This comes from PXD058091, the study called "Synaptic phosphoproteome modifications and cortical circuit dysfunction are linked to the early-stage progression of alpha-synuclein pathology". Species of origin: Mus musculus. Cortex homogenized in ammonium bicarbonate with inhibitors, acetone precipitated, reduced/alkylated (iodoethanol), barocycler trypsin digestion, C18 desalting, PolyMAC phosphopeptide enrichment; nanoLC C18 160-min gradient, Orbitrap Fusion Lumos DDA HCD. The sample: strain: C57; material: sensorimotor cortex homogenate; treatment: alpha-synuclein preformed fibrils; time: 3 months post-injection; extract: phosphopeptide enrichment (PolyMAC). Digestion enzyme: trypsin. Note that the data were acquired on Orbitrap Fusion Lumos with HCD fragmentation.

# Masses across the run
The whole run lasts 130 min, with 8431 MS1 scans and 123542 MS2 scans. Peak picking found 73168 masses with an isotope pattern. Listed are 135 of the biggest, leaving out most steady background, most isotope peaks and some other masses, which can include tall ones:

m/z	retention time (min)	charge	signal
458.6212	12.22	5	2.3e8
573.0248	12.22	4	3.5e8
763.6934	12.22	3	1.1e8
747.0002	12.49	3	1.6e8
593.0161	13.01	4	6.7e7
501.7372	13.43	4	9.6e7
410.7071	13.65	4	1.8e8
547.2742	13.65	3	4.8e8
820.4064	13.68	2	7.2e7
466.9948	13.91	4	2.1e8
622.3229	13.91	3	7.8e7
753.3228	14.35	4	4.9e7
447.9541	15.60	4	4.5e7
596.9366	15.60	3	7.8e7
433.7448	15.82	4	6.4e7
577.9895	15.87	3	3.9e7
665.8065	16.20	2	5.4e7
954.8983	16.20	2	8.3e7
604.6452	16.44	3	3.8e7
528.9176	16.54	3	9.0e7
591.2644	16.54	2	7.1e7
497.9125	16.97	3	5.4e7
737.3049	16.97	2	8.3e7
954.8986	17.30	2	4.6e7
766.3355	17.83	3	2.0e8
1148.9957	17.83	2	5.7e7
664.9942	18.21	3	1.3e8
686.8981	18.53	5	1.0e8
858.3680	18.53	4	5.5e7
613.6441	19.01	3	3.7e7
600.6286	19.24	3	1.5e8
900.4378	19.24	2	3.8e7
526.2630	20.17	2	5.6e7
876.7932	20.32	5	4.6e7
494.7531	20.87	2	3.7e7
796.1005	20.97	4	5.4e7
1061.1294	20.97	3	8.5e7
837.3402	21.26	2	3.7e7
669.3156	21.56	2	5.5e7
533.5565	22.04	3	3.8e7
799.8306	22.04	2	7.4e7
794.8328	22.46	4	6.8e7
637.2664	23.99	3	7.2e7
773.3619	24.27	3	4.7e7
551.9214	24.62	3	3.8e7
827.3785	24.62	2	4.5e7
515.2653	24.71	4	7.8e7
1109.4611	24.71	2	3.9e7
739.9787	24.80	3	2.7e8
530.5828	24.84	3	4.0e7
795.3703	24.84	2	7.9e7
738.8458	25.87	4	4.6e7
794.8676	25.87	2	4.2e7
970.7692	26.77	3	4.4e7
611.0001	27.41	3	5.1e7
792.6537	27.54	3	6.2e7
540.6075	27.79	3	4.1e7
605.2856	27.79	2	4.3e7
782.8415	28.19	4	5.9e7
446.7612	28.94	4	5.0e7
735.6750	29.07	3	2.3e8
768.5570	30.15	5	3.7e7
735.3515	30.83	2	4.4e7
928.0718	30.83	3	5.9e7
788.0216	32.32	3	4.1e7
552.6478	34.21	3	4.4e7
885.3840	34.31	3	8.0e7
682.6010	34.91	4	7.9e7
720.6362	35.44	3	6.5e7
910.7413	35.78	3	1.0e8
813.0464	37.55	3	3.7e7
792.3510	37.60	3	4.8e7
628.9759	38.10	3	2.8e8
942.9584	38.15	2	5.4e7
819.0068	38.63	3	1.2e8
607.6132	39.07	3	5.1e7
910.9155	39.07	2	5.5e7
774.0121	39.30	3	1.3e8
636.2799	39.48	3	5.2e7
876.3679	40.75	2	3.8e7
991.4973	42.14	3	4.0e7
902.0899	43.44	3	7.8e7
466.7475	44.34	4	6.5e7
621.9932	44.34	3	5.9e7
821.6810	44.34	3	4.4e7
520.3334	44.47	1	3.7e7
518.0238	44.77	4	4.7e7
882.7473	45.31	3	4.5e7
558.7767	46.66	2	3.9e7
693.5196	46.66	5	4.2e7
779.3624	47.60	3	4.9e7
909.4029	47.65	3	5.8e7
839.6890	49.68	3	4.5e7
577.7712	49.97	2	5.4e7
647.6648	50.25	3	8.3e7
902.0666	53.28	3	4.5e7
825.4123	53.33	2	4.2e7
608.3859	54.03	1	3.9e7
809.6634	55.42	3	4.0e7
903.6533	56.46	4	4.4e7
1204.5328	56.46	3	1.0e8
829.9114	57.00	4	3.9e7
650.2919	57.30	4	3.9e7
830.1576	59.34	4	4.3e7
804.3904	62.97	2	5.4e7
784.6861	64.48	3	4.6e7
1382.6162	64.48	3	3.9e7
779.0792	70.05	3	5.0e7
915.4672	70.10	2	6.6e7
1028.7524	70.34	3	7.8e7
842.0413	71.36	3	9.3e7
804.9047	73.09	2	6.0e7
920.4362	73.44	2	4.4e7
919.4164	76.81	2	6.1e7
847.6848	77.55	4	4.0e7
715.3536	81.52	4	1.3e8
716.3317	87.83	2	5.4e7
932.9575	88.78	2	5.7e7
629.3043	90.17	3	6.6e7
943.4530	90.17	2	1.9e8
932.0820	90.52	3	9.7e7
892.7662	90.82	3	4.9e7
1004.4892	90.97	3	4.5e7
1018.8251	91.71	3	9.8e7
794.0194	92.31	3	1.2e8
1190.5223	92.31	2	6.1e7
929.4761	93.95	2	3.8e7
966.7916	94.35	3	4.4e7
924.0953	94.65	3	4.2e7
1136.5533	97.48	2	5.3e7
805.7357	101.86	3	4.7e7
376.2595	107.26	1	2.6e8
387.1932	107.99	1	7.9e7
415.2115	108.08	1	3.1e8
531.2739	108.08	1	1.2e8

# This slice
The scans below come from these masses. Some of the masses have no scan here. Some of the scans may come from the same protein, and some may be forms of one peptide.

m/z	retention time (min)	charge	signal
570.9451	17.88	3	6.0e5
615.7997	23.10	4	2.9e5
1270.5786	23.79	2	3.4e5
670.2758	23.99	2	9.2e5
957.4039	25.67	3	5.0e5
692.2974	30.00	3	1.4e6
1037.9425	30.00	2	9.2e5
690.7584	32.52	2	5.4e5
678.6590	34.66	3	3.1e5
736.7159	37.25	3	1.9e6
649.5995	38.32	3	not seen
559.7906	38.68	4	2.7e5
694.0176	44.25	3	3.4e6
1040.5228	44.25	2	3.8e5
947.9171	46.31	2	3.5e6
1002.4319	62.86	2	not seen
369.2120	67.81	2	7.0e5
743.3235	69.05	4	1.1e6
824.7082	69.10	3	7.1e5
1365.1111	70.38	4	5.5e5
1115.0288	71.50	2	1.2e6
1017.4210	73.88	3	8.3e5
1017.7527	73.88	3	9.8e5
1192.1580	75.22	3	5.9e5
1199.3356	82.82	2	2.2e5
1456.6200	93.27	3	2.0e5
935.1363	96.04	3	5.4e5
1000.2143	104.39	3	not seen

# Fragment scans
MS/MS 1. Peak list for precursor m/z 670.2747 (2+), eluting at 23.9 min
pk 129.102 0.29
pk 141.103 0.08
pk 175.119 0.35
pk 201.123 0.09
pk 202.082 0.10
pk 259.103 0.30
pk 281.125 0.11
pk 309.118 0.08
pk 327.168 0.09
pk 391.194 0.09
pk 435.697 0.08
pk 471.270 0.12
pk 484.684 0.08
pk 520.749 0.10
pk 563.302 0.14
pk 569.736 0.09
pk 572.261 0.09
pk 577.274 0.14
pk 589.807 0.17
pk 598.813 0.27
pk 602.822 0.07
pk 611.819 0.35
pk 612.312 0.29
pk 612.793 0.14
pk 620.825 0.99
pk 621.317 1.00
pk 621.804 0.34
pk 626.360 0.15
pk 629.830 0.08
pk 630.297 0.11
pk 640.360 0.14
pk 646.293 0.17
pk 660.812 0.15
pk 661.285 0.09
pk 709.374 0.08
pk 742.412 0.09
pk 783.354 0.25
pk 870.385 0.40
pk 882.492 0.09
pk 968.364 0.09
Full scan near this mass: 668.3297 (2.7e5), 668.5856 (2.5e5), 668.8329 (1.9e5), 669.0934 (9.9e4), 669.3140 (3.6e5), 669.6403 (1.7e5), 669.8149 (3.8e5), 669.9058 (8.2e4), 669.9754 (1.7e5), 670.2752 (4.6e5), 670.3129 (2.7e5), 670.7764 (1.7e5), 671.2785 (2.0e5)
Proposed peptide: SNGLSHS(ph)WSER
Assignment confidence: 0.98
Protein: Disintegrin and metalloproteinase domain-containing protein 22 (Adam22, Q9R1V6)
Ions assigned:
y(7)-H3PO4 870.385
y(1) 175.119
b(3) 259.103
y(6)-H3PO4 783.354
y(5)-H3PO4 646.293
y(4) 577.274
y(9)-H3PO4^2 520.749
b(2) 202.082
y(9)^2 569.736
y(3) 391.194
y(7) 968.364
y(7)-H3PO4^2 435.697
y(7)^2 484.684

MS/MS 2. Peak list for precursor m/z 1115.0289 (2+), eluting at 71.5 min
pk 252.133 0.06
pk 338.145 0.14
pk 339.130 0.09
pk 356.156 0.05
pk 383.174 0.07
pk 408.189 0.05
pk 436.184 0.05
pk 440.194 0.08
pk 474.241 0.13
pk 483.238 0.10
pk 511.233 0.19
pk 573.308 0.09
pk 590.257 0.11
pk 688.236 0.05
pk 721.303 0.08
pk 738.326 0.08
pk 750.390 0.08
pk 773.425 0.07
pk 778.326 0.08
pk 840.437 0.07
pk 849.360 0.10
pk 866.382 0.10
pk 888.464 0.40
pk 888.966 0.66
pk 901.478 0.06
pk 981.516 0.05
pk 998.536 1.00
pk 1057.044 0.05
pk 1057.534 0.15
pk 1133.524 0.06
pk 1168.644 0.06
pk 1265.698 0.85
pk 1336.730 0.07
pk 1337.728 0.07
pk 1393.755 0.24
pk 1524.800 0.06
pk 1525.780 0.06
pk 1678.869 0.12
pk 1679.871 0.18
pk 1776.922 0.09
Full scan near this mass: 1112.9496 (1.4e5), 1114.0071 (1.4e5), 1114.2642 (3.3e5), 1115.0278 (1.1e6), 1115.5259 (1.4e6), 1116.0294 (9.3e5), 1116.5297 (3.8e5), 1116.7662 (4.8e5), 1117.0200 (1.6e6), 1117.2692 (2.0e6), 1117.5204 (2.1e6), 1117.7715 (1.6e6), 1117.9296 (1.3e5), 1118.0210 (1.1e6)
Proposed peptide: QSGT(ph)PPGMGAPGIPGASIVGGAGGR
Assignment confidence: 0.70
Lower-ranked matches: QS(ph)GTPPGMGAPGIPGASIVGGAGGR (0.30)
Protein: RAB11-binding protein RELCH (Relch, Q148V7)
Ions assigned (best match):
y(12) 998.536
y(15) 1265.698
y(21)^2 M+1 888.966
y(21)^2 888.464
y(17) 1393.755
PPGMGA internal 511.233
y(20) M+1 1679.871
y(6) 474.241
y(20) 1678.869
b(10)-H3PO4 866.382
y(7) 573.308
b(8)-H3PO4 738.326
PPGMG internal 440.194
y(16) M+1 1337.728
PPGM internal 383.174
y(9) 773.425
y(16) 1336.730
PPG internal 252.133
y(18) 1524.800
y(14) 1168.644
y(11) 901.478
y(12)-NH3 981.516
b(4)-H3PO4 356.156
b(7)-NH3 688.236

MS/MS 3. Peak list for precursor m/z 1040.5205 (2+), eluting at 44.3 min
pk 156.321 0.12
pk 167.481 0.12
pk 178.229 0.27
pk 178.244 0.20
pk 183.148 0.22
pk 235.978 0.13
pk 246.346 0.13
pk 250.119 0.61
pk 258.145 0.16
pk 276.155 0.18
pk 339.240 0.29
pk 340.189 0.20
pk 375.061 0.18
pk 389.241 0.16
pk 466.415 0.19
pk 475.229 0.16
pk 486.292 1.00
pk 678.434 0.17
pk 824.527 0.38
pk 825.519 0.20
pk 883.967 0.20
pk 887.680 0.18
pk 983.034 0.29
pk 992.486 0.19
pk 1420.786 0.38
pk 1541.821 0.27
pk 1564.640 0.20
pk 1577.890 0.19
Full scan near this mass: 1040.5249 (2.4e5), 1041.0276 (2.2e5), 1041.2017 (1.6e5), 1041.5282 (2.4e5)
Proposed peptide: NYKSS(ph)PEIQEPIKPLEK
Assignment confidence: 0.55
Lower-ranked matches: NYKS(ph)SPEIQEPIKPLEK (0.35)
Protein: RAB11-binding protein RELCH (Relch, Q148V7)
Ions assigned (best match):
y(4) 486.292
a(2) 250.119
y(12) 1420.786
y(7) 824.527
PIK internal 339.240
PEI internal 340.189
y(2) 276.155
y(3) 389.241
y(2)-H2O 258.145
b(4)-H2O 475.229

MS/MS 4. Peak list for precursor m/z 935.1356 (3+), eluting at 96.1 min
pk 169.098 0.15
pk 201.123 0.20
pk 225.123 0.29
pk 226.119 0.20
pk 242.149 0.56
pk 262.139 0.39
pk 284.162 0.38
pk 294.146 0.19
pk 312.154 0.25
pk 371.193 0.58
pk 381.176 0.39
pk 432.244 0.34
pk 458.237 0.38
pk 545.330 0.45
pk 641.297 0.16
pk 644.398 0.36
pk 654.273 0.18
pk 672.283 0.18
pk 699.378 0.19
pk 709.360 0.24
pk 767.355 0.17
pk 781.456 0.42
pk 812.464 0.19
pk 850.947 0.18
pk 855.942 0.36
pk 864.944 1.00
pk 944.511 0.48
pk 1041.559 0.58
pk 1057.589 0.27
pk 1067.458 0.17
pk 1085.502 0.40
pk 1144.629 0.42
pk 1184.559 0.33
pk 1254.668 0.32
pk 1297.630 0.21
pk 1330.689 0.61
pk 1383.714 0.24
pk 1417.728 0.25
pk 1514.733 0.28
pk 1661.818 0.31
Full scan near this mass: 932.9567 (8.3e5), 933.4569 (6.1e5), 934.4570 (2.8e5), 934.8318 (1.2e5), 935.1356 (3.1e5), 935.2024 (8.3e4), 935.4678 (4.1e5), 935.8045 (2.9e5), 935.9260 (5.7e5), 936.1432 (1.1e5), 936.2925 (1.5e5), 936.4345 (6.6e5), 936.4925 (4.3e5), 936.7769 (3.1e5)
Proposed peptide: LQELTGSEGQVFMENVTQLLQSSHK
Assignment confidence: 0.90
Protein: Anamorsin (Ciapin1, Q8WTY4)
Ions assigned:
y(9) 1041.559
b(3) 371.193
b(2) 242.149
y(4) 458.237
y(11) 1254.668
y(14) 1661.818
b(2)-NH3 225.123
y(12) 1383.714
y(6) 699.378
y(7) 812.464

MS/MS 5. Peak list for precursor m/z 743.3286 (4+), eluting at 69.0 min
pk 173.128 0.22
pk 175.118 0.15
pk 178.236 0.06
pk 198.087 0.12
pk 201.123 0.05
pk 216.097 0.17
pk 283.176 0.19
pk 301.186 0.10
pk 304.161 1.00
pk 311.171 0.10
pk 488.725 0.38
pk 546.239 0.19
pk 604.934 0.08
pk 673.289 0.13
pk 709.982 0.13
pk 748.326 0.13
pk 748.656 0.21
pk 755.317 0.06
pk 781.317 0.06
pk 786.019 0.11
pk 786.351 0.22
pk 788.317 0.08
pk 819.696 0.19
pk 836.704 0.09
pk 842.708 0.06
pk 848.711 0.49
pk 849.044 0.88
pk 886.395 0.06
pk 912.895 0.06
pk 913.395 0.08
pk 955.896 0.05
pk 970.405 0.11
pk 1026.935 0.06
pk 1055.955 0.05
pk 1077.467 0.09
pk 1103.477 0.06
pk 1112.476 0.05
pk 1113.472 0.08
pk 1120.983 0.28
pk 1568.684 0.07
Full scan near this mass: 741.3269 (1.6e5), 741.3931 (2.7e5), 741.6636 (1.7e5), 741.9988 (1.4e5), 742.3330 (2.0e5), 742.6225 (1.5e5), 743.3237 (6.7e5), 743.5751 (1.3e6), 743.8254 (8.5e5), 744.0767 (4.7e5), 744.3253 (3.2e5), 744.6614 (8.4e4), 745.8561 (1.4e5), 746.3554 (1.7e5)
Proposed peptide: AGSISTLDSLDFARY(ph)SDDGNRETDER
Assignment confidence: 0.45
Lower-ranked matches: AGSISTLDSLDFARYS(ph)DDGNRETDER (0.25); AGSISTLDS(ph)LDFARYSDDGNRETDER (0.10)
Protein: RAB11-binding protein RELCH (Relch, Q148V7), if the peptide is right
Ions assigned (best match):
y(2) 304.161
y(8)^2 488.725
y(9)^2 546.239
b(3) 216.097
y(1) 175.118
b(3)-H2O 198.087
b(4)-H2O 311.171

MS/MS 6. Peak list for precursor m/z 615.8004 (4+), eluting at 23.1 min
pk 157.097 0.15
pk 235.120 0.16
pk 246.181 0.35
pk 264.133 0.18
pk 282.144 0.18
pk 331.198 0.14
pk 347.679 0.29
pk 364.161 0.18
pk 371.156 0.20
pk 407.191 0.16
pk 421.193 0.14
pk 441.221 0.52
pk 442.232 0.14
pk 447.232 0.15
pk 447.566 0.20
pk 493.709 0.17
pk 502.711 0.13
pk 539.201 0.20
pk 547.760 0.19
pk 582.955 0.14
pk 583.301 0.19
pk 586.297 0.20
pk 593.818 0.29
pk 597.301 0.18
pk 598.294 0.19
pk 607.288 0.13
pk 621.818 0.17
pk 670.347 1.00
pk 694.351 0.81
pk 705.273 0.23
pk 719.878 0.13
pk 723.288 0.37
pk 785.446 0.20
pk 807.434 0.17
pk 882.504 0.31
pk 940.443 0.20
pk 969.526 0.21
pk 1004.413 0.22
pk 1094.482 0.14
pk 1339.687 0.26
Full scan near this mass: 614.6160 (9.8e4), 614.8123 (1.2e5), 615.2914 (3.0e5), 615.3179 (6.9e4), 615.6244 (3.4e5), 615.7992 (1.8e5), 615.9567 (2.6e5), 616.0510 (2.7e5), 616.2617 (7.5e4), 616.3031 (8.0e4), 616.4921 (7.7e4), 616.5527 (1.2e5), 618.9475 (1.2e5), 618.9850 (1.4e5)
Proposed peptide: RS(ph)SQPSPTTVPASDSPPAKQDVK
Assignment confidence: 0.45
Lower-ranked matches: RSS(ph)QPSPTTVPASDSPPAKQDVK (0.45)
Protein: MAP7 domain-containing protein 1 (Map7d1, A2AJI0)
Ions assigned (best match):
y(13)^2 670.347
b(4)-H3PO4 441.221
b(6) 723.288
y(2) 246.181
y(8) 882.504
y(13) 1339.687
b(6)-H2O 705.273
b(9)-H2O 1004.413
y(9) 969.526
y(7) 785.446
PASD internal 371.156
y(11)^2 586.297
y(13)^3 M+1 447.566
b(4) 539.201
PSP-H2O internal 264.133
PSP internal 282.144
y(12)^2 621.818
y(13)^3 447.232
b(9)-H2O^2 502.711
y(14)^2 719.878

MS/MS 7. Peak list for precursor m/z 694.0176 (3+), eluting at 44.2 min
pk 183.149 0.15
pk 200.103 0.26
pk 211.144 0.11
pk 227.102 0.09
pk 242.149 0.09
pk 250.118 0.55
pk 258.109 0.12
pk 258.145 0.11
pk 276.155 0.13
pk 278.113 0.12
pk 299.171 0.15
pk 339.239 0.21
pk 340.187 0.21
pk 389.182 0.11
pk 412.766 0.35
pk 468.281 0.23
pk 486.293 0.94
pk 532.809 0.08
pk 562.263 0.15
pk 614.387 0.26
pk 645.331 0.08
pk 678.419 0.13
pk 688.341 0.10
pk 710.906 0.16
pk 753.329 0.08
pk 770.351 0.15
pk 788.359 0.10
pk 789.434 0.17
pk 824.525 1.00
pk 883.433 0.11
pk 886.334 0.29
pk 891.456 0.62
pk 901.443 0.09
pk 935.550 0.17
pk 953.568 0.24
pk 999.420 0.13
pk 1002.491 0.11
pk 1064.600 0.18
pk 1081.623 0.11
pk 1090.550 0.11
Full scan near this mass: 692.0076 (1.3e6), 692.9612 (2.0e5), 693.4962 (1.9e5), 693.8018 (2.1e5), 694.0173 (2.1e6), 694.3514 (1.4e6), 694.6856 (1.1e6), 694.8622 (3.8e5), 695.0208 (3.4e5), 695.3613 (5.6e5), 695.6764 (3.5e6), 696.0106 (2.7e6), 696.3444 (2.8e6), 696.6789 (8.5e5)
Proposed peptide: NYKSS(ph)PEIQEPIKPLEK
Assignment confidence: 0.80
Lower-ranked matches: NYKS(ph)SPEIQEPIKPLEK (0.20)
Protein: RAB11-binding protein RELCH (Relch, Q148V7)
Ions assigned (best match):
y(7) 824.525
y(4) 486.293
a(2) 250.118
y(7)^2 412.766
b(7) 886.334
y(5) 614.387
y(8) 953.568
y(4)-H2O 468.281
PEI internal 340.187
PIK internal 339.239
y(9)-NH3 1064.600
y(8)-H2O 935.550
y(12)^2 710.906
b(5)-H3PO4 562.263
PI-CO internal 183.149
y(2) 276.155
b(8) 999.420
PIKPLE internal 678.419
QE internal 258.109
b(2) 278.113
y(9) 1081.623
PI internal 211.144
b(3)-NH3 389.182
y(2)-H2O 258.145
b(7)-H3PO4 788.359
precursor-NH3^3 688.341
PE internal 227.102
b(8)-H3PO4 901.443
IQ internal 242.149
y(9)-NH3^2 532.809

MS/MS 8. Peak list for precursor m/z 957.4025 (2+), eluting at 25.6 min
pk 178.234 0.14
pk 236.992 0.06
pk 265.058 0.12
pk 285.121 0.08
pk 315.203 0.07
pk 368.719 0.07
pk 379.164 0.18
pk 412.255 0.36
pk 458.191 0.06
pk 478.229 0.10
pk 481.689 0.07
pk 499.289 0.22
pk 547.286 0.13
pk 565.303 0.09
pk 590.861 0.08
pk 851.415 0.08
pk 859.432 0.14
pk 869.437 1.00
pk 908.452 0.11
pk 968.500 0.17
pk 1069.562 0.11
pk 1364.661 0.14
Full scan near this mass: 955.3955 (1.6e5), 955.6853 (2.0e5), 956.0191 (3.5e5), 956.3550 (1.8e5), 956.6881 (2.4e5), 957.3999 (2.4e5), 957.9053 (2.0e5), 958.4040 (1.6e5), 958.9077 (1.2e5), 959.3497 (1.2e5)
Proposed peptide: SS(ph)QPS(ph)PTTVPASDSPPAK
Assignment confidence: 0.60
Lower-ranked matches: S(ph)SQPS(ph)PTTVPASDSPPAK (0.20); SSQPS(ph)PT(ph)TVPASDSPPAK (0.05)
Protein: MAP7 domain-containing protein 1 (Map7d1, A2AJI0)
Ions assigned (best match):
y(9) 869.437
y(4) 412.255
y(5) 499.289
y(10) 968.500
PS(ph) internal 265.058
y(11) 1069.562
b(3)-H3PO4 285.121
y(3) 315.203
PASDS internal 458.191

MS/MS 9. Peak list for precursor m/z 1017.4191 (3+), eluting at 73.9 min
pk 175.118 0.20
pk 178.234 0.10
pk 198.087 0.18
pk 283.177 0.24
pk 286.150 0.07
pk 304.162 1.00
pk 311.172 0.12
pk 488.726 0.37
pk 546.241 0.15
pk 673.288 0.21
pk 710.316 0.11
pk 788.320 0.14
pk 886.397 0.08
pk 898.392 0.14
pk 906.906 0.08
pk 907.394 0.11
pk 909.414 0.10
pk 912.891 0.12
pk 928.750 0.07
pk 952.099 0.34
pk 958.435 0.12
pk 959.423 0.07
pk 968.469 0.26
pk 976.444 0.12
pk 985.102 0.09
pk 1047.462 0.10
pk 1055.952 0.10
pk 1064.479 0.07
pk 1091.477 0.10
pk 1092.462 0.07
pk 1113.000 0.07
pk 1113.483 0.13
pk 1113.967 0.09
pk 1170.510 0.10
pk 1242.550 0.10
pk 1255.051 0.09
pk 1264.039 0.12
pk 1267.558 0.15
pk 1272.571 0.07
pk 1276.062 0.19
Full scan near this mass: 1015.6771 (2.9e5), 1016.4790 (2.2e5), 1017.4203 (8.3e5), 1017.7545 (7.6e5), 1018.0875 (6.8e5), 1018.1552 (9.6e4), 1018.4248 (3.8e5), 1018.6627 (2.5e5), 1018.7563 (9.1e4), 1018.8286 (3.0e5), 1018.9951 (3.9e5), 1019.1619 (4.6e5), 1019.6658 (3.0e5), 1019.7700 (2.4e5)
Proposed peptide: AGS(ph)ISTLDSLDFARYS(ph)DDGNRETDER
Assignment confidence: 0.70
Lower-ranked matches: AGS(ph)ISTLDS(ph)LDFARYSDDGNRETDER (0.05); AGSIS(ph)TLDSLDFARYS(ph)DDGNRETDER (0.05)
Protein: RAB11-binding protein RELCH (Relch, Q148V7)
Ions assigned (best match):
y(2) 304.162
y(8)^2 488.726
y(1) 175.118
b(3)-H3PO4 198.087
y(9)^2 546.241
b(23)-H3PO4^2 1267.558
b(4)-H3PO4 311.172
y(8)-H2O 958.435
y(8) 976.444
b(7) 710.316
y(9) 1091.477
y(15)-H3PO4^2 906.906
y(2)-H2O 286.150
y(18)-H3PO4^2 1064.479
y(8)-NH3 959.423
y(22)-H3PO4^2 1272.571

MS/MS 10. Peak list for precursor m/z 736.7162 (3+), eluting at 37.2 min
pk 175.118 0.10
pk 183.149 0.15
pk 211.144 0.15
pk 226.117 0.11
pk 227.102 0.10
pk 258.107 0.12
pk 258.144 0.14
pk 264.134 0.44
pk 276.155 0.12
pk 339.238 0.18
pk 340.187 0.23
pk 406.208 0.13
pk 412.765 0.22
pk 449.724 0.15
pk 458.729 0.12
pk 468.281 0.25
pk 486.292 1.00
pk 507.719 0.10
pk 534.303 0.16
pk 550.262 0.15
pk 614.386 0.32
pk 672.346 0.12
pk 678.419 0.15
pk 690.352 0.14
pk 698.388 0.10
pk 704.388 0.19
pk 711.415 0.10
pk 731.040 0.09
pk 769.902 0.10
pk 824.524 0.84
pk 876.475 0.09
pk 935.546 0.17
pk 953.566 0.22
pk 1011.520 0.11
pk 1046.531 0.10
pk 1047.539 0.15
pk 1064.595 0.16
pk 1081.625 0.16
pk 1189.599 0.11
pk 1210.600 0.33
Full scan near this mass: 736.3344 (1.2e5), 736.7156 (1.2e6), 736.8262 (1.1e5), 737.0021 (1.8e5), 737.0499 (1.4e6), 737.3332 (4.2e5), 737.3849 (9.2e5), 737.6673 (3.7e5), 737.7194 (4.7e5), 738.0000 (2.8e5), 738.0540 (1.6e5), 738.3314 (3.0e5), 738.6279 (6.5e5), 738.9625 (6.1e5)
Proposed peptide: KNYKSS(ph)PEIQEPIKPLEK
Assignment confidence: 0.75
Lower-ranked matches: KNYKS(ph)SPEIQEPIKPLEK (0.20)
Protein: RAB11-binding protein RELCH (Relch, Q148V7)
Ions assigned (best match):
y(4) 486.292
y(7) 824.524
y(5) 614.386
y(4)-H2O 468.281
PEI internal 340.187
y(7)^2 412.765
y(8) 953.566
PIK internal 339.238
y(9) 1081.625
y(9)-NH3 1064.595
b(4) 534.303
PI internal 211.144
PIKPLE internal 678.419
PI-CO internal 183.149
y(2)-H2O 258.144
b(6)-H3PO4 690.352
b(3) 406.208
QE internal 258.107
y(2) 276.155
b(8)-H3PO4^2 458.729
b(2)-NH3 226.117
PE internal 227.102
b(8)^2 507.719
precursor-NH3^3 731.040

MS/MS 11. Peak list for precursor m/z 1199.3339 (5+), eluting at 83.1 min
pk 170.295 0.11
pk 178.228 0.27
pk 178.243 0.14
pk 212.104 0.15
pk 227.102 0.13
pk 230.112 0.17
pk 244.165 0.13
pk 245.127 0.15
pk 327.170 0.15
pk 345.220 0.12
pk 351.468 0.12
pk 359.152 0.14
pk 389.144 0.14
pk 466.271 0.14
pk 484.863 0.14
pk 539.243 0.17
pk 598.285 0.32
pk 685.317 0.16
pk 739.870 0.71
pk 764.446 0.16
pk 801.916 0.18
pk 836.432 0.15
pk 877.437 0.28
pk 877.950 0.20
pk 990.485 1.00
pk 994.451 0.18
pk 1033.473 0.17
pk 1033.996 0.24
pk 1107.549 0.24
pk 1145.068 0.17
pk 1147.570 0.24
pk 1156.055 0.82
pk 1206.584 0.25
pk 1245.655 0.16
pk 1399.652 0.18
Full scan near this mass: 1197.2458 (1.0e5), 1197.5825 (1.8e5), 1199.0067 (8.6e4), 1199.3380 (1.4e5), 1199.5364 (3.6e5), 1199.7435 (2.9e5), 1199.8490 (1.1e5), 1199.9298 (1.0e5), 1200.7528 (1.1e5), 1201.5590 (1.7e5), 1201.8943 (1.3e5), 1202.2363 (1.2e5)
Proposed peptide: no reliable match

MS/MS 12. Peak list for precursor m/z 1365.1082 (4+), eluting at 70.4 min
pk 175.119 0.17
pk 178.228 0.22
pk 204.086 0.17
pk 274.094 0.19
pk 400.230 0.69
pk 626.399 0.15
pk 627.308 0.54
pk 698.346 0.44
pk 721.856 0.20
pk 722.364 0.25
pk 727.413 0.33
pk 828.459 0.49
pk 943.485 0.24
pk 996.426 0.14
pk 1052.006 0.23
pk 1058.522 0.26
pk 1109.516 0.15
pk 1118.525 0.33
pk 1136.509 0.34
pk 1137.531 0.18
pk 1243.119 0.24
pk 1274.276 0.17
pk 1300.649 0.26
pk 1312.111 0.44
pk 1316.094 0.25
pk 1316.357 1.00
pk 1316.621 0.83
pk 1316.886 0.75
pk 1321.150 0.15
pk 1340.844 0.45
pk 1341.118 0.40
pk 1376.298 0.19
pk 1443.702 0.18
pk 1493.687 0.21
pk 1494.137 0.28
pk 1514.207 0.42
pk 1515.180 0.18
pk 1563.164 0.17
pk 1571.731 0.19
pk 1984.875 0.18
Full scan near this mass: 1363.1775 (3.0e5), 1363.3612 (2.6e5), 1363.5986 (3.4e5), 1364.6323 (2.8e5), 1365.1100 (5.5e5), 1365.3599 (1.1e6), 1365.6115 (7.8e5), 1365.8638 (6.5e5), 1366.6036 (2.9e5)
Proposed peptide: none found

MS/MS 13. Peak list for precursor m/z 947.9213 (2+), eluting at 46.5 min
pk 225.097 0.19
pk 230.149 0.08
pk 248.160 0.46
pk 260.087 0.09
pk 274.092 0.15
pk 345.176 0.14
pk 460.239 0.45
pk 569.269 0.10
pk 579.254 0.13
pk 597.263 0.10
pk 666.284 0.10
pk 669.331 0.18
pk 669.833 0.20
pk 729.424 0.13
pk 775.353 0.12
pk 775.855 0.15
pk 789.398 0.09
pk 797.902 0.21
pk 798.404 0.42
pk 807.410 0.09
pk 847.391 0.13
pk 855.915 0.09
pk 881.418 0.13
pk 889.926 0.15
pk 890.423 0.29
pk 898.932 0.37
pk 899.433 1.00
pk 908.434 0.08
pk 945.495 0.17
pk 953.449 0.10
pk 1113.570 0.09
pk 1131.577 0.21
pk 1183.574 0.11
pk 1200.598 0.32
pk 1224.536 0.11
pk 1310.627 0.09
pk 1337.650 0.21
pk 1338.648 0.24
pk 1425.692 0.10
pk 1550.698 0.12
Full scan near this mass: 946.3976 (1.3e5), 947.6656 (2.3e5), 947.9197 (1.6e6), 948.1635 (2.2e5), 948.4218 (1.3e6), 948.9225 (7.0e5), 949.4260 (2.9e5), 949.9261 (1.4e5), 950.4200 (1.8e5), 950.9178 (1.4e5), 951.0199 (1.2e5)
Proposed peptide: S(ph)N(deam)GLSHSWSERIPDTK
Assignment confidence: 0.65
Lower-ranked matches: SNGLSHS(ph)WSERIPDTK isolated at M+1 (0.15)
Protein: Disintegrin and metalloproteinase domain-containing protein 22 (Adam22, Q9R1V6), if the peptide is right
Ions assigned (best match):
y(2) 248.160
y(4) 460.239
precursor-H3PO4^2 898.932
y(10)-H2O 1200.598
y(11)-NH3 1338.648
y(11)-H2O 1337.650
y(9) 1131.577
y(14)-H2O^2 797.902
y(11)-H2O^2 M+1 669.833
SH internal 225.097
y(11)-H2O^2 669.331
y(8) 945.495
b(14)-H3PO4^2 M+1 775.855
y(3)-H2O 345.176
b(6)-H3PO4 579.254
y(6) 729.424
b(14)-H3PO4^2 775.353
b(11)-H3PO4 1224.536
b(7)-H3PO4 666.284
y(9)-H2O 1113.570
y(2)-H2O 230.149

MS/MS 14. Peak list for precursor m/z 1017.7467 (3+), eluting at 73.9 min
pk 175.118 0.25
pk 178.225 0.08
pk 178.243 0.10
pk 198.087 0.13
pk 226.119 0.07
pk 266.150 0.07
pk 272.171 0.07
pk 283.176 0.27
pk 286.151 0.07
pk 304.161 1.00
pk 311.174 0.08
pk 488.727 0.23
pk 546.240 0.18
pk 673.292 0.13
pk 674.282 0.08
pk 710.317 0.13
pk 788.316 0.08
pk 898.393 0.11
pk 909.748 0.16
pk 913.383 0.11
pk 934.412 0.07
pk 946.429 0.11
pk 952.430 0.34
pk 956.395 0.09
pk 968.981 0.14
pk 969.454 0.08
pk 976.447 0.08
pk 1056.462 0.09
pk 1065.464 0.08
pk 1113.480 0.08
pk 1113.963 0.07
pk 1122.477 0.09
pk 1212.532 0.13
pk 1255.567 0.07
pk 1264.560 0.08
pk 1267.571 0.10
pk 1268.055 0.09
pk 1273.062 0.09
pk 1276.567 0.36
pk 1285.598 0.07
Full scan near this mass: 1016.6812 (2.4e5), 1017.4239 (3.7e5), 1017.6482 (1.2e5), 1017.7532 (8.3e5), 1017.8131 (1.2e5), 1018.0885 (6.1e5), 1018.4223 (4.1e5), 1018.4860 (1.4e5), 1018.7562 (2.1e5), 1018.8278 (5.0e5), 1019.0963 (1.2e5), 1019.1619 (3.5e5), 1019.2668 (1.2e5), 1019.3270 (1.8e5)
Proposed peptide: AGS(ph)ISTLDS(ph)LDFARYSDDGNRETDER isolated at M+1
Assignment confidence: 0.25
Lower-ranked matches: AGS(ph)IS(ph)TLDSLDFARYSDDGNRETDER isolated at M+1 (0.10); AGSIS(ph)TLDS(ph)LDFARYSDDGNRETDER isolated at M+1 (0.10); AGS(ph)ISTLDSLDFARY(ph)SDDGNRETDER isolated at M+1 (0.10)
Protein: RAB11-binding protein RELCH (Relch, Q148V7), if the peptide is right
Ions assigned (best match):
y(2) 304.161
y(1) 175.118
y(8)^2 488.727
y(9)^2 546.240
b(7) 710.317
b(3)-H3PO4 198.087
b(11)-H3PO4 1122.477
y(8) 976.447
b(4)-H3PO4 311.174
y(2)-H2O 286.151

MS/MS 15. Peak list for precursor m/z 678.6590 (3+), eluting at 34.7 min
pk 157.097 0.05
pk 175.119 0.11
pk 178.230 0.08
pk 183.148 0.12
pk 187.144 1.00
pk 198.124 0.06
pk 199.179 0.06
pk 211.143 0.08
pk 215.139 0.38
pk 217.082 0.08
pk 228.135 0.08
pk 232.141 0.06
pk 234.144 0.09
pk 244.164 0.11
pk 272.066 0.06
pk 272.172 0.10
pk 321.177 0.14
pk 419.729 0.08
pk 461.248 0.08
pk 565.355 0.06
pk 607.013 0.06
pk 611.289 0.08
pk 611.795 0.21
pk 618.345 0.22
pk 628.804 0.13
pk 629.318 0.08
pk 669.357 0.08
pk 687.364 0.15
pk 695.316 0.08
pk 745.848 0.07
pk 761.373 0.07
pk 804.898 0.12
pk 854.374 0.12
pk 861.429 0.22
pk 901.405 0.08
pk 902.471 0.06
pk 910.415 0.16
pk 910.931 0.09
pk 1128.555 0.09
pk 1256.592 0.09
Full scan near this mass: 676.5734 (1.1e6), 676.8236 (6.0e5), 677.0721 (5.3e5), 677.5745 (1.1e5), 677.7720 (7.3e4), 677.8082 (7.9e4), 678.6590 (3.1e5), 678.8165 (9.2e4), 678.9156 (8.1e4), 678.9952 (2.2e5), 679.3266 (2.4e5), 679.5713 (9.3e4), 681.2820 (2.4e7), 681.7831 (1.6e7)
Proposed peptide: TLLSETSSQSSKS(ph)PSLSSK
Assignment confidence: 0.85
Protein: Ubiquitin carboxyl-terminal hydrolase 24 (Usp24, B1AY13)
Ions assigned:
a(2) 187.144
b(2) 215.139
y(6) 618.345
y(17)-H3PO4^2 861.429
y(17)^2 910.415
y(7)-H3PO4 687.364
y(3) 321.177
y(2) 234.144
y(13)^2 695.316
y(17)-H2O^2 901.405
SE internal 217.082
y(15)-H3PO4^2 761.373

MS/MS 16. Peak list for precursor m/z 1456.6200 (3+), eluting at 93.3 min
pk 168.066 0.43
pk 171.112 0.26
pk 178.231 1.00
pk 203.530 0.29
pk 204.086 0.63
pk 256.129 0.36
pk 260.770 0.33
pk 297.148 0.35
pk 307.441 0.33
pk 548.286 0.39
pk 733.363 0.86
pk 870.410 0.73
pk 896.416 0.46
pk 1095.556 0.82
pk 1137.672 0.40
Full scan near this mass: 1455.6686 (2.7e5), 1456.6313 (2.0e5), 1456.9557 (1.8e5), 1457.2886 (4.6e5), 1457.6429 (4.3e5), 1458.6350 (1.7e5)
Proposed peptide: unknown

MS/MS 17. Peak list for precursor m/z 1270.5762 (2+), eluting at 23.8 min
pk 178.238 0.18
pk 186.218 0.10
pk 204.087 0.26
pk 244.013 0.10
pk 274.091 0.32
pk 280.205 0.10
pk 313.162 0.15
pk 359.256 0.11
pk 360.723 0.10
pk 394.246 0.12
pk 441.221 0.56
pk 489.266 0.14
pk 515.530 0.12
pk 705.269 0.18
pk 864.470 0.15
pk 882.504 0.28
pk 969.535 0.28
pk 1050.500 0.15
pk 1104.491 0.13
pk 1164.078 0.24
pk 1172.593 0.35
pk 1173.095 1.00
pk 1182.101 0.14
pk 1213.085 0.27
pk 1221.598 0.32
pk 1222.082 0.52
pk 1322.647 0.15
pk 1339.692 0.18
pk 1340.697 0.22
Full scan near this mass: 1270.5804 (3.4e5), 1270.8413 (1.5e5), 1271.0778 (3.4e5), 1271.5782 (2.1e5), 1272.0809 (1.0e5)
Proposed peptide: RSS(ph)QPS(ph)PTTVPASDSPPAKQDVK
Assignment confidence: 0.65
Lower-ranked matches: RS(ph)SQPS(ph)PTTVPASDSPPAKQDVK (0.20)
Protein: MAP7 domain-containing protein 1 (Map7d1, A2AJI0), if the peptide is right
Ions assigned (best match):
b(4)-H3PO4 441.221
precursor-H3PO4^2 1221.598
y(8) 882.504
y(9) 969.535
y(13) M+1 1340.697
y(13) 1339.692
b(6)-H3PO4 705.269
b(3)-H3PO4 313.162
y(13)-NH3 1322.647
y(4) 489.266
PPAK internal 394.246

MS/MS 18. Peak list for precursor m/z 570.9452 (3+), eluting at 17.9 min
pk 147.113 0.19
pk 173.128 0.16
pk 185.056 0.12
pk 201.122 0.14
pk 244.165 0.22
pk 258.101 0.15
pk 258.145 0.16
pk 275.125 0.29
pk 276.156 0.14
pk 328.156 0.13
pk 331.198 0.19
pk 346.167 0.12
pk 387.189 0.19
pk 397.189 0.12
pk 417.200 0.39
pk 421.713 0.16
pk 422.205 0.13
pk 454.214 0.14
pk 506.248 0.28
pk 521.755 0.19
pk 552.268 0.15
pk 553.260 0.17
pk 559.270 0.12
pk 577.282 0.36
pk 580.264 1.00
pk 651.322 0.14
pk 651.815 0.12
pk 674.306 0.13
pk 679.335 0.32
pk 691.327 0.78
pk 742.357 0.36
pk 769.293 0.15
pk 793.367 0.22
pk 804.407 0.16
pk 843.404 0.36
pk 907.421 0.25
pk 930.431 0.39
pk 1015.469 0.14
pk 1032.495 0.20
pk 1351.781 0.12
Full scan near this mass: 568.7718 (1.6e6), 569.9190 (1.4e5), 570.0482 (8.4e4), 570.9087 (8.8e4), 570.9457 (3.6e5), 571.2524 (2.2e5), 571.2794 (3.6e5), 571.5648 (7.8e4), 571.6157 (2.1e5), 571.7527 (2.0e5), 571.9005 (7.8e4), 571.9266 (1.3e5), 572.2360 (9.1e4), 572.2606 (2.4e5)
Proposed peptide: HHAAYVNNLNATEEK
Assignment confidence: 0.99
Protein: Superoxide dismutase [Mn], mitochondrial (Sod2, P09671)
Ions assigned:
b(5) 580.264
y(6) 691.327
b(4) 417.200
y(5) 577.282
b(6) 679.335
b(2) 275.125
y(4) 506.248
b(8) 907.421
b(7) 793.367
y(9) 1032.495
y(1) 147.113
y(3)-H2O 387.189
y(2)-H2O 258.145
y(7) 804.407
a(5) 552.268
b(8)^2 454.214
y(9)-NH3 1015.469
y(2) 276.156
y(6)-NH3 674.306
b(3)-H2O 328.156
y(5)-H2O 559.270
b(7)^2 397.189
b(3) 346.167

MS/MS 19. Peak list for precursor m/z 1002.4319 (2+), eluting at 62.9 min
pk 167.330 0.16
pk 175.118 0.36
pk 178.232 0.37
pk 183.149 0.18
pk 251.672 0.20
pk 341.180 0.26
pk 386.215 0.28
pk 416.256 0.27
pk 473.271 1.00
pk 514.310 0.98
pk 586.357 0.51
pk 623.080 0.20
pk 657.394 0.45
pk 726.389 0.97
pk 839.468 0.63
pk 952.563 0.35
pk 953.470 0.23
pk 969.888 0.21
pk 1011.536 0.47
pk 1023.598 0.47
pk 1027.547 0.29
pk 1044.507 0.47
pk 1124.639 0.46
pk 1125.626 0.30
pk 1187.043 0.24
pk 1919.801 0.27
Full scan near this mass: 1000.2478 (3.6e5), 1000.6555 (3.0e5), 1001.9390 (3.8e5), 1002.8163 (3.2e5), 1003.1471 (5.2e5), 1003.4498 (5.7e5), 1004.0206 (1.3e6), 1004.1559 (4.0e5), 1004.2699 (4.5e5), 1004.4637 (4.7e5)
Proposed peptide: S(ph)DSC(cam)SDFTAILPDKPNR isolated at M+1
Assignment confidence: 0.45
Lower-ranked matches: SDSC(cam)S(ph)DFTAILPDKPNR isolated at M+1 (0.35); SDS(ph)C(cam)SDFTAILPDKPNR isolated at M+1 (0.15)
Protein: Regulator of G-protein signaling 8 (Rgs8, Q8BXT1)
Ions assigned (best match):
y(4) 514.310
y(6) 726.389
y(7) 839.468
y(9) 1023.598
y(10) 1124.639
y(1) 175.118
y(8) 952.563
y(3) 386.215
PDK internal 341.180

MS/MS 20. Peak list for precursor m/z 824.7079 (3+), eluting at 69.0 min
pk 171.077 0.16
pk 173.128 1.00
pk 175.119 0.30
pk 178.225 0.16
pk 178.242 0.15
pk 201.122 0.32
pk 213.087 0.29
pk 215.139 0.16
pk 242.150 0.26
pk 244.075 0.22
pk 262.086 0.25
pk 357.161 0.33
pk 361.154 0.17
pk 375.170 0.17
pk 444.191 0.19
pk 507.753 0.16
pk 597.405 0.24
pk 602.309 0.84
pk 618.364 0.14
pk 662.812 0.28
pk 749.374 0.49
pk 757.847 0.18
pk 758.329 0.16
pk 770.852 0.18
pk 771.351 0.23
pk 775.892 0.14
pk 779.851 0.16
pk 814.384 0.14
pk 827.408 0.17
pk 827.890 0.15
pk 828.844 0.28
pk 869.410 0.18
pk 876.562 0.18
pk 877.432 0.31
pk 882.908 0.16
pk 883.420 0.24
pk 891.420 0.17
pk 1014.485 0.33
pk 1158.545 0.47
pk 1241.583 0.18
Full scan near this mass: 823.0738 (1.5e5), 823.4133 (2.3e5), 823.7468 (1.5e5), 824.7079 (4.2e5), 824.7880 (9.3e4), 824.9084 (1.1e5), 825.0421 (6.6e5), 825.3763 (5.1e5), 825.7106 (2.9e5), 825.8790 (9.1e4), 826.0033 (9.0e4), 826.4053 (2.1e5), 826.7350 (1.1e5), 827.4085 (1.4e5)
Proposed peptide: SIC(cam)TLQITDTT(ph)GSHQFPAMQR
Assignment confidence: 0.50
Lower-ranked matches: SIC(cam)TLQIT(ph)DTTGSHQFPAMQR (0.35); SIC(cam)TLQITDT(ph)TGSHQFPAMQR (0.10)
Protein: GTP-binding protein Di-Ras2 (Diras2, Q5PR73)
Ions assigned (best match):
a(2) 173.128
y(5) 602.309
y(6) 749.374
y(10) 1158.545
y(8) 1014.485
IC(cam)T-H2O internal 357.161
b(2) 201.122
y(7) 877.432
y(1) 175.119
y(14)^2 828.844
LQ internal 242.150
C(cam)T internal 262.086
C(cam)T-H2O internal 244.075
b(4)-H2O 444.191
y(11)-H3PO4 1241.583
b(3) 361.154
IC(cam)T internal 375.170
TL internal 215.139
y(14)-H3PO4^2 779.851
y(8)^2 507.753

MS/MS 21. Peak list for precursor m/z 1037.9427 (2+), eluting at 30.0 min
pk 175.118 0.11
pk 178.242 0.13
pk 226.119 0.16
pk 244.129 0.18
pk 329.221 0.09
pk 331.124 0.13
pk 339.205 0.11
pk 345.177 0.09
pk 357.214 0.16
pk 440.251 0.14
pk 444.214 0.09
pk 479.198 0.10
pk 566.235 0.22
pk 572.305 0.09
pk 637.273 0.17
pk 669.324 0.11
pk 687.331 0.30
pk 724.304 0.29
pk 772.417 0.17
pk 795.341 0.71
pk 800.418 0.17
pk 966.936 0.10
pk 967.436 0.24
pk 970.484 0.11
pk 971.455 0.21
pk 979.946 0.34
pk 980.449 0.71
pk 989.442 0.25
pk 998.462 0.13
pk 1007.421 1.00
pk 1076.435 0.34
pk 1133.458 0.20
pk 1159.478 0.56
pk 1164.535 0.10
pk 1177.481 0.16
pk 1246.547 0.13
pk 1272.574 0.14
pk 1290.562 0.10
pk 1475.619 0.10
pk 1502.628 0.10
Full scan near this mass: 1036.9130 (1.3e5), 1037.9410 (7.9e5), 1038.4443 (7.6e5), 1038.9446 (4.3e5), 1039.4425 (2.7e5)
Proposed peptide: KDLTGGDLTS(ph)PDASASSC(cam)GR
Assignment confidence: 0.98
Protein: Neurabin-1 (Ppp1r9a, Q7TN74)
Ions assigned:
y(10) 1007.421
y(8) 795.341
y(11)-H3PO4 1076.435
b(7) 687.331
y(7) 724.304
y(5) 566.235
b(2) 244.129
b(8) 800.418
y(6) 637.273
a(8) 772.417
y(12)-H3PO4 1177.481
b(2)-H2O 226.119
b(3) 357.214
b(4)-H2O 440.251
TGGD internal 331.124
y(1) 175.118
b(7)-H2O 669.324
b(10)-H3PO4 970.484
b(3)-H2O 339.205
y(4) 479.198
y(13)-H3PO4 1290.562
a(3) 329.221
b(6) 572.305

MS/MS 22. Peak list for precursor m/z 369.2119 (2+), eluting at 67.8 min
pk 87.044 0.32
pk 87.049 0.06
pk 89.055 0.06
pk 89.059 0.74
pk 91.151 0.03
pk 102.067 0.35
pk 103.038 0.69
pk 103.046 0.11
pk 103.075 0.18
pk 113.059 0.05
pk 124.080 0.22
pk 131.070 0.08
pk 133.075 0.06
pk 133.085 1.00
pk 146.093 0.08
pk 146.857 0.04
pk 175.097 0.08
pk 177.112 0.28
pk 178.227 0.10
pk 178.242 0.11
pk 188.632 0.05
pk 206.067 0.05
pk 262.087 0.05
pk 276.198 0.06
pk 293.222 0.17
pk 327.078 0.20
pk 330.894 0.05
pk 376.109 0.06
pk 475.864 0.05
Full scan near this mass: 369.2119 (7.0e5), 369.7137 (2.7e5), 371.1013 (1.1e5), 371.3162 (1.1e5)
Proposed peptide: unassigned

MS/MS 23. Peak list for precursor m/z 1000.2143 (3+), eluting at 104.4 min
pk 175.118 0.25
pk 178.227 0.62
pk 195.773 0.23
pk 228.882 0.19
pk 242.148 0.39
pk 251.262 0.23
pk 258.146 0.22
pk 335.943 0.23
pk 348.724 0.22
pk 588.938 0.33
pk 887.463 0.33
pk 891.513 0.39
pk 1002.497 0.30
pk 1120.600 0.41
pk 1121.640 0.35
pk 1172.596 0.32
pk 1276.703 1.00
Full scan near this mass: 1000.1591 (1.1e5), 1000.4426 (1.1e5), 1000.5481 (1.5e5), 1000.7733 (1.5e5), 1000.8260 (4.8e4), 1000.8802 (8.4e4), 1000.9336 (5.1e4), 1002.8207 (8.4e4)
Proposed peptide: IQVNDQIVEVDGISLVGVTQNFAATVLR
Assignment confidence: 0.60
Protein: Neurabin-1 (Ppp1r9a, Q7TN74), if the peptide is right
Ions assigned:
y(12) 1276.703
y(10) 1120.600
y(8) 891.513
b(2) 242.148
y(1) 175.118
GIS internal 258.146

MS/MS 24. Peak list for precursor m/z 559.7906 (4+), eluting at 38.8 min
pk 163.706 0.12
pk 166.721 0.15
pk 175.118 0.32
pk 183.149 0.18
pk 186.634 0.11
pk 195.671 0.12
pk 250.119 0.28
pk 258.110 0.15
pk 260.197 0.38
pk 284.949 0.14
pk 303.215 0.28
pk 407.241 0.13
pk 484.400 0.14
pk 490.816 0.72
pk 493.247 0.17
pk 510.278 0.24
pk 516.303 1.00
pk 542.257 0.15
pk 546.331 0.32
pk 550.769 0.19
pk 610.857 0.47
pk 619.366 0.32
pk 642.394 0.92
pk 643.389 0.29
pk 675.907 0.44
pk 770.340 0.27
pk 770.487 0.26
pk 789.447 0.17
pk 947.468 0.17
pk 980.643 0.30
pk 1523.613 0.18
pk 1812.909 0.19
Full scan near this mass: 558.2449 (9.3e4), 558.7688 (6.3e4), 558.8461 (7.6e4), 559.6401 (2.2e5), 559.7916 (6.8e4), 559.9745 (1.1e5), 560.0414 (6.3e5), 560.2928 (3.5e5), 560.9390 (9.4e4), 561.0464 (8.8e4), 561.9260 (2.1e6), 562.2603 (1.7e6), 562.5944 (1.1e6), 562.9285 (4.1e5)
Proposed peptide: NYKSS(ph)PEIQEPIKPLEKR
Assignment confidence: 0.75
Lower-ranked matches: NYKS(ph)SPEIQEPIKPLEKR (0.10); NY(ph)KSSPEIQEPIKPLEKR (0.05)
Protein: RAB11-binding protein RELCH (Relch, Q148V7)
Ions assigned (best match):
y(5) 642.394
y(8)^2 490.816
y(10)-NH3^2 610.857
y(11)^2 675.907
y(10)^2 619.366
y(1) 175.118
y(9)-H2O^2 546.331
y(2) 303.215
a(2) 250.119
y(6) 770.487
y(15)-H2O 1812.909
b(4) 493.247
QE internal 258.110

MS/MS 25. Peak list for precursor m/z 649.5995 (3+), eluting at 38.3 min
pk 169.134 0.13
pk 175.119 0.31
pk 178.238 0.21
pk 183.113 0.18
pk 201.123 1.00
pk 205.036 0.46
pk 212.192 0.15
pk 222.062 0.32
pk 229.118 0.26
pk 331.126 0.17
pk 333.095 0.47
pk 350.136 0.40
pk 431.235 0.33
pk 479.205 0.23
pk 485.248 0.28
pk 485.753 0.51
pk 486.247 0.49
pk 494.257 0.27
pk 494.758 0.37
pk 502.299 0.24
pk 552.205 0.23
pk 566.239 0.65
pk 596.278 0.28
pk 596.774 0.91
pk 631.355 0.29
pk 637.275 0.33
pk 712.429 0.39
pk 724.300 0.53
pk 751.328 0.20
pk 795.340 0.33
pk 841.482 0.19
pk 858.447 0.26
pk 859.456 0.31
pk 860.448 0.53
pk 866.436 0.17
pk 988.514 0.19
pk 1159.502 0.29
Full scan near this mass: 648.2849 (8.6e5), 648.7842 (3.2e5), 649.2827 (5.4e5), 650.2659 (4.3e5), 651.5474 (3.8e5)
Against scan 21, the neutral mass is about 128.09 Da lighter. Recurring here: that scan's y(1), y(4), y(5), y(6), y(7) and y(8). Shifted by that mass: scan 21's b(3) to 229.118 (b(2) here).
Proposed peptide: DLTGGDLTS(ph)PDASASSC(cam)GR
Assignment confidence: 0.70
Lower-ranked matches: DLTGGDLT(ph)SPDASASSC(cam)GR (0.15)
Protein: Neurabin-1 (Ppp1r9a, Q7TN74)
Ions assigned (best match):
a(2) 201.123
y(5) 566.239
y(7) 724.300
y(6) 637.275
y(8) 795.340
y(1) 175.119
b(2) 229.118
y(4) 479.205
TGGD internal 331.126

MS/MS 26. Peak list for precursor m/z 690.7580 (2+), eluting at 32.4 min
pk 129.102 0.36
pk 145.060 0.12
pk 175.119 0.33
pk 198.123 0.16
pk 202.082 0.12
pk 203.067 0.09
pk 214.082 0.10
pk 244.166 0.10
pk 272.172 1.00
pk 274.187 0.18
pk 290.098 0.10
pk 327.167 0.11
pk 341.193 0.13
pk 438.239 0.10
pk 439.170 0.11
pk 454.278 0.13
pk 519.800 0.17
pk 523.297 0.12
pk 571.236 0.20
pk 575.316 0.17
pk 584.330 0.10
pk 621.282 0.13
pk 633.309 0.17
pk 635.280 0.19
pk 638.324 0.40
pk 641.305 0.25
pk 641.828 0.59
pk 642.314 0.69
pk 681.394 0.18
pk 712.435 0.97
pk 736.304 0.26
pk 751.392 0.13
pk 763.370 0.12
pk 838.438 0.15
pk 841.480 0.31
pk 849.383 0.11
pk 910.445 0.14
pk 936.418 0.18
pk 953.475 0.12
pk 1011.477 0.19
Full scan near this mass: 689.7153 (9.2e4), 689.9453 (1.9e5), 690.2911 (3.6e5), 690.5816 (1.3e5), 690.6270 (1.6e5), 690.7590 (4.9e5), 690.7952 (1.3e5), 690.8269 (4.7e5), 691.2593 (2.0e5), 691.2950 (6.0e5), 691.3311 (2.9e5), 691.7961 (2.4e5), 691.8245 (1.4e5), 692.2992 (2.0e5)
Proposed peptide: GSSDSLDS(ph)LS(ph)PR
Assignment confidence: 0.98
Protein: Neurabin-1 (Ppp1r9a, Q7TN74)
Ions assigned:
y(2) 272.172
y(1) 175.119
y(6)-H3PO4 736.304
y(8)-H3PO4 936.418
y(5)-H3PO4 621.282
y(4)-H3PO4 454.278
y(3)-H3PO4 341.193
b(2) 145.060
y(7)-H3PO4 849.383
y(3) 439.170
SSD internal 290.098
b(3)-H2O 214.082

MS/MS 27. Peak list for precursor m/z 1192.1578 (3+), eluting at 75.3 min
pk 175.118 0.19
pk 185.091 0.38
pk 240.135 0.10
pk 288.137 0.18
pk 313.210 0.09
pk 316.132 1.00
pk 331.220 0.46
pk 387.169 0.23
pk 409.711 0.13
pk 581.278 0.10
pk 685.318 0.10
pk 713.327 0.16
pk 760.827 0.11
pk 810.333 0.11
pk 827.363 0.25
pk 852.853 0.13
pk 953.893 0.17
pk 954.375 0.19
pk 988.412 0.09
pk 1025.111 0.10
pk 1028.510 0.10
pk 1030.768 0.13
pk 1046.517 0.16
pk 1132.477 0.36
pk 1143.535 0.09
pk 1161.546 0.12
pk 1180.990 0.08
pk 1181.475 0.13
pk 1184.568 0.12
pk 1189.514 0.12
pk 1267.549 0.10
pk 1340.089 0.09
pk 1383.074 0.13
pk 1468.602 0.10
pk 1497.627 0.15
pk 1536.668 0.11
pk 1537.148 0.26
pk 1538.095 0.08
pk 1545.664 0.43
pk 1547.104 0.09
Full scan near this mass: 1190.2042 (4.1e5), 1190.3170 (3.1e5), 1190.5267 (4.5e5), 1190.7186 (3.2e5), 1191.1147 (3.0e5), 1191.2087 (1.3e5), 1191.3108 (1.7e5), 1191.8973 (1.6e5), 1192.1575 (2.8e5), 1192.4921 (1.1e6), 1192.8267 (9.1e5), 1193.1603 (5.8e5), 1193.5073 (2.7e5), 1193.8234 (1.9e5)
Proposed peptide: (ac)-AAMAPGGGGSGSGVNPFLSDS(ph)DEDDDEVAATEDRR
Assignment confidence: 0.85
Lower-ranked matches: (ac)-AAMAPGGGGSGSGVNPFLS(ph)DSDEDDDEVAATEDRR (0.05)
Protein: RAB11-binding protein RELCH (Relch, Q148V7)
Ions assigned (best match):
b(3) 316.132
y(2) 331.220
y(31)-H3PO4^2 1545.664
b(2) 185.091
y(20)-H3PO4^2 1132.477
b(4) 387.169
y(1) 175.118
a(3) 288.137
y(9) 1046.517
y(26)-H3PO4^2 1383.074
y(7)^2 409.711
y(15)-H3PO4^2 852.853
y(20)^2 1181.475
y(10) 1161.546
y(21)-H3PO4^2 1189.514
y(13)^2 760.827
y(23)-H3PO4^2 1267.549
y(10)^2 581.278
y(9)-H2O 1028.510
y(2)-H2O 313.210
y(10)-H2O 1143.535

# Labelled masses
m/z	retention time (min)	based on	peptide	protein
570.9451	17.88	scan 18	HHAAYVNNLNATEEK	Sod2
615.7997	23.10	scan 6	RS(ph)SQPSPTTVPASDSPPAKQDVK (site uncertain)	Map7d1
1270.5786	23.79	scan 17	RSS(ph)QPS(ph)PTTVPASDSPPAKQDVK (uncertain)	Map7d1, if the peptide is right
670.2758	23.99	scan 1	SNGLSHS(ph)WSER	Adam22
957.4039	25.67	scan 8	SS(ph)QPS(ph)PTTVPASDSPPAK (site uncertain)	Map7d1
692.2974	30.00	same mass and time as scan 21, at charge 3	KDLTGGDLTS(ph)PDASASSC(cam)GR	Ppp1r9a
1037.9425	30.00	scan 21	KDLTGGDLTS(ph)PDASASSC(cam)GR	Ppp1r9a
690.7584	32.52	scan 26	GSSDSLDS(ph)LS(ph)PR	Ppp1r9a
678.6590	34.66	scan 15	TLLSETSSQSSKS(ph)PSLSSK	Usp24
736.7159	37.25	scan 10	KNYKSS(ph)PEIQEPIKPLEK (site uncertain)	Relch
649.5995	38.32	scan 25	DLTGGDLTS(ph)PDASASSC(cam)GR (site uncertain)	Ppp1r9a
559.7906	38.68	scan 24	NYKSS(ph)PEIQEPIKPLEKR (site uncertain)	Relch
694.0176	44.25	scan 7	NYKSS(ph)PEIQEPIKPLEK (site uncertain)	Relch
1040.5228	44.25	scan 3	NYKSS(ph)PEIQEPIKPLEK (site uncertain)	Relch
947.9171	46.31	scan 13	S(ph)N(deam)GLSHSWSERIPDTK (uncertain)	Adam22, if the peptide is right
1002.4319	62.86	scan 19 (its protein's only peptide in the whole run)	S(ph)DSC(cam)SDFTAILPDKPNR isolated at M+1 (site uncertain)	Rgs8 (rests on one peptide)
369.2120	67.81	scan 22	unknown	-
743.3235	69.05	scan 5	AGSISTLDSLDFARY(ph)SDDGNRETDER (only a guess)	Relch, if the peptide is right
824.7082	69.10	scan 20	SIC(cam)TLQITDTT(ph)GSHQFPAMQR (site uncertain)	Diras2
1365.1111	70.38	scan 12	unknown	-
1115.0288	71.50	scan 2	QSGT(ph)PPGMGAPGIPGASIVGGAGGR (site uncertain)	Relch
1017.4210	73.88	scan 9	AGS(ph)ISTLDSLDFARYS(ph)DDGNRETDER (site uncertain)	Relch
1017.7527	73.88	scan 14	AGS(ph)ISTLDS(ph)LDFARYSDDGNRETDER isolated at M+1 (only a guess)	Relch, if the peptide is right
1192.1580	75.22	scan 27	(ac)-AAMAPGGGGSGSGVNPFLSDS(ph)DEDDDEVAATEDRR (site uncertain)	Relch
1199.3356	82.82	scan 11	unknown	-
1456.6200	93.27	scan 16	unknown	-
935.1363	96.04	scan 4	LQELTGSEGQVFMENVTQLLQSSHK	Ciapin1
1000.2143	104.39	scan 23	IQVNDQIVEVDGISLVGVTQNFAATVLR (uncertain)	Ppp1r9a, if the peptide is right

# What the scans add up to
- Scans 2, 3, 7, 9, 10, 24 and 27: 6 peptides of RAB11-binding protein RELCH (Relch, Q148V7). These scans cover residues 2-36, 140-164, 178-203 and 239-257 of its 1216 residues. Scans 5 and 14 may belong here too.
- Scans 6 and 8: 2 peptides of MAP7 domain-containing protein 1 (Map7d1, A2AJI0). These scans cover residues 113-135 of its 846 residues. Scan 17 may belong here too.
- Scans 21, 25 and 26: 3 peptides of Neurabin-1 (Ppp1r9a, Q7TN74). These scans cover residues 183-194 and 363-382 of its 1095 residues. Scan 23 may belong here too.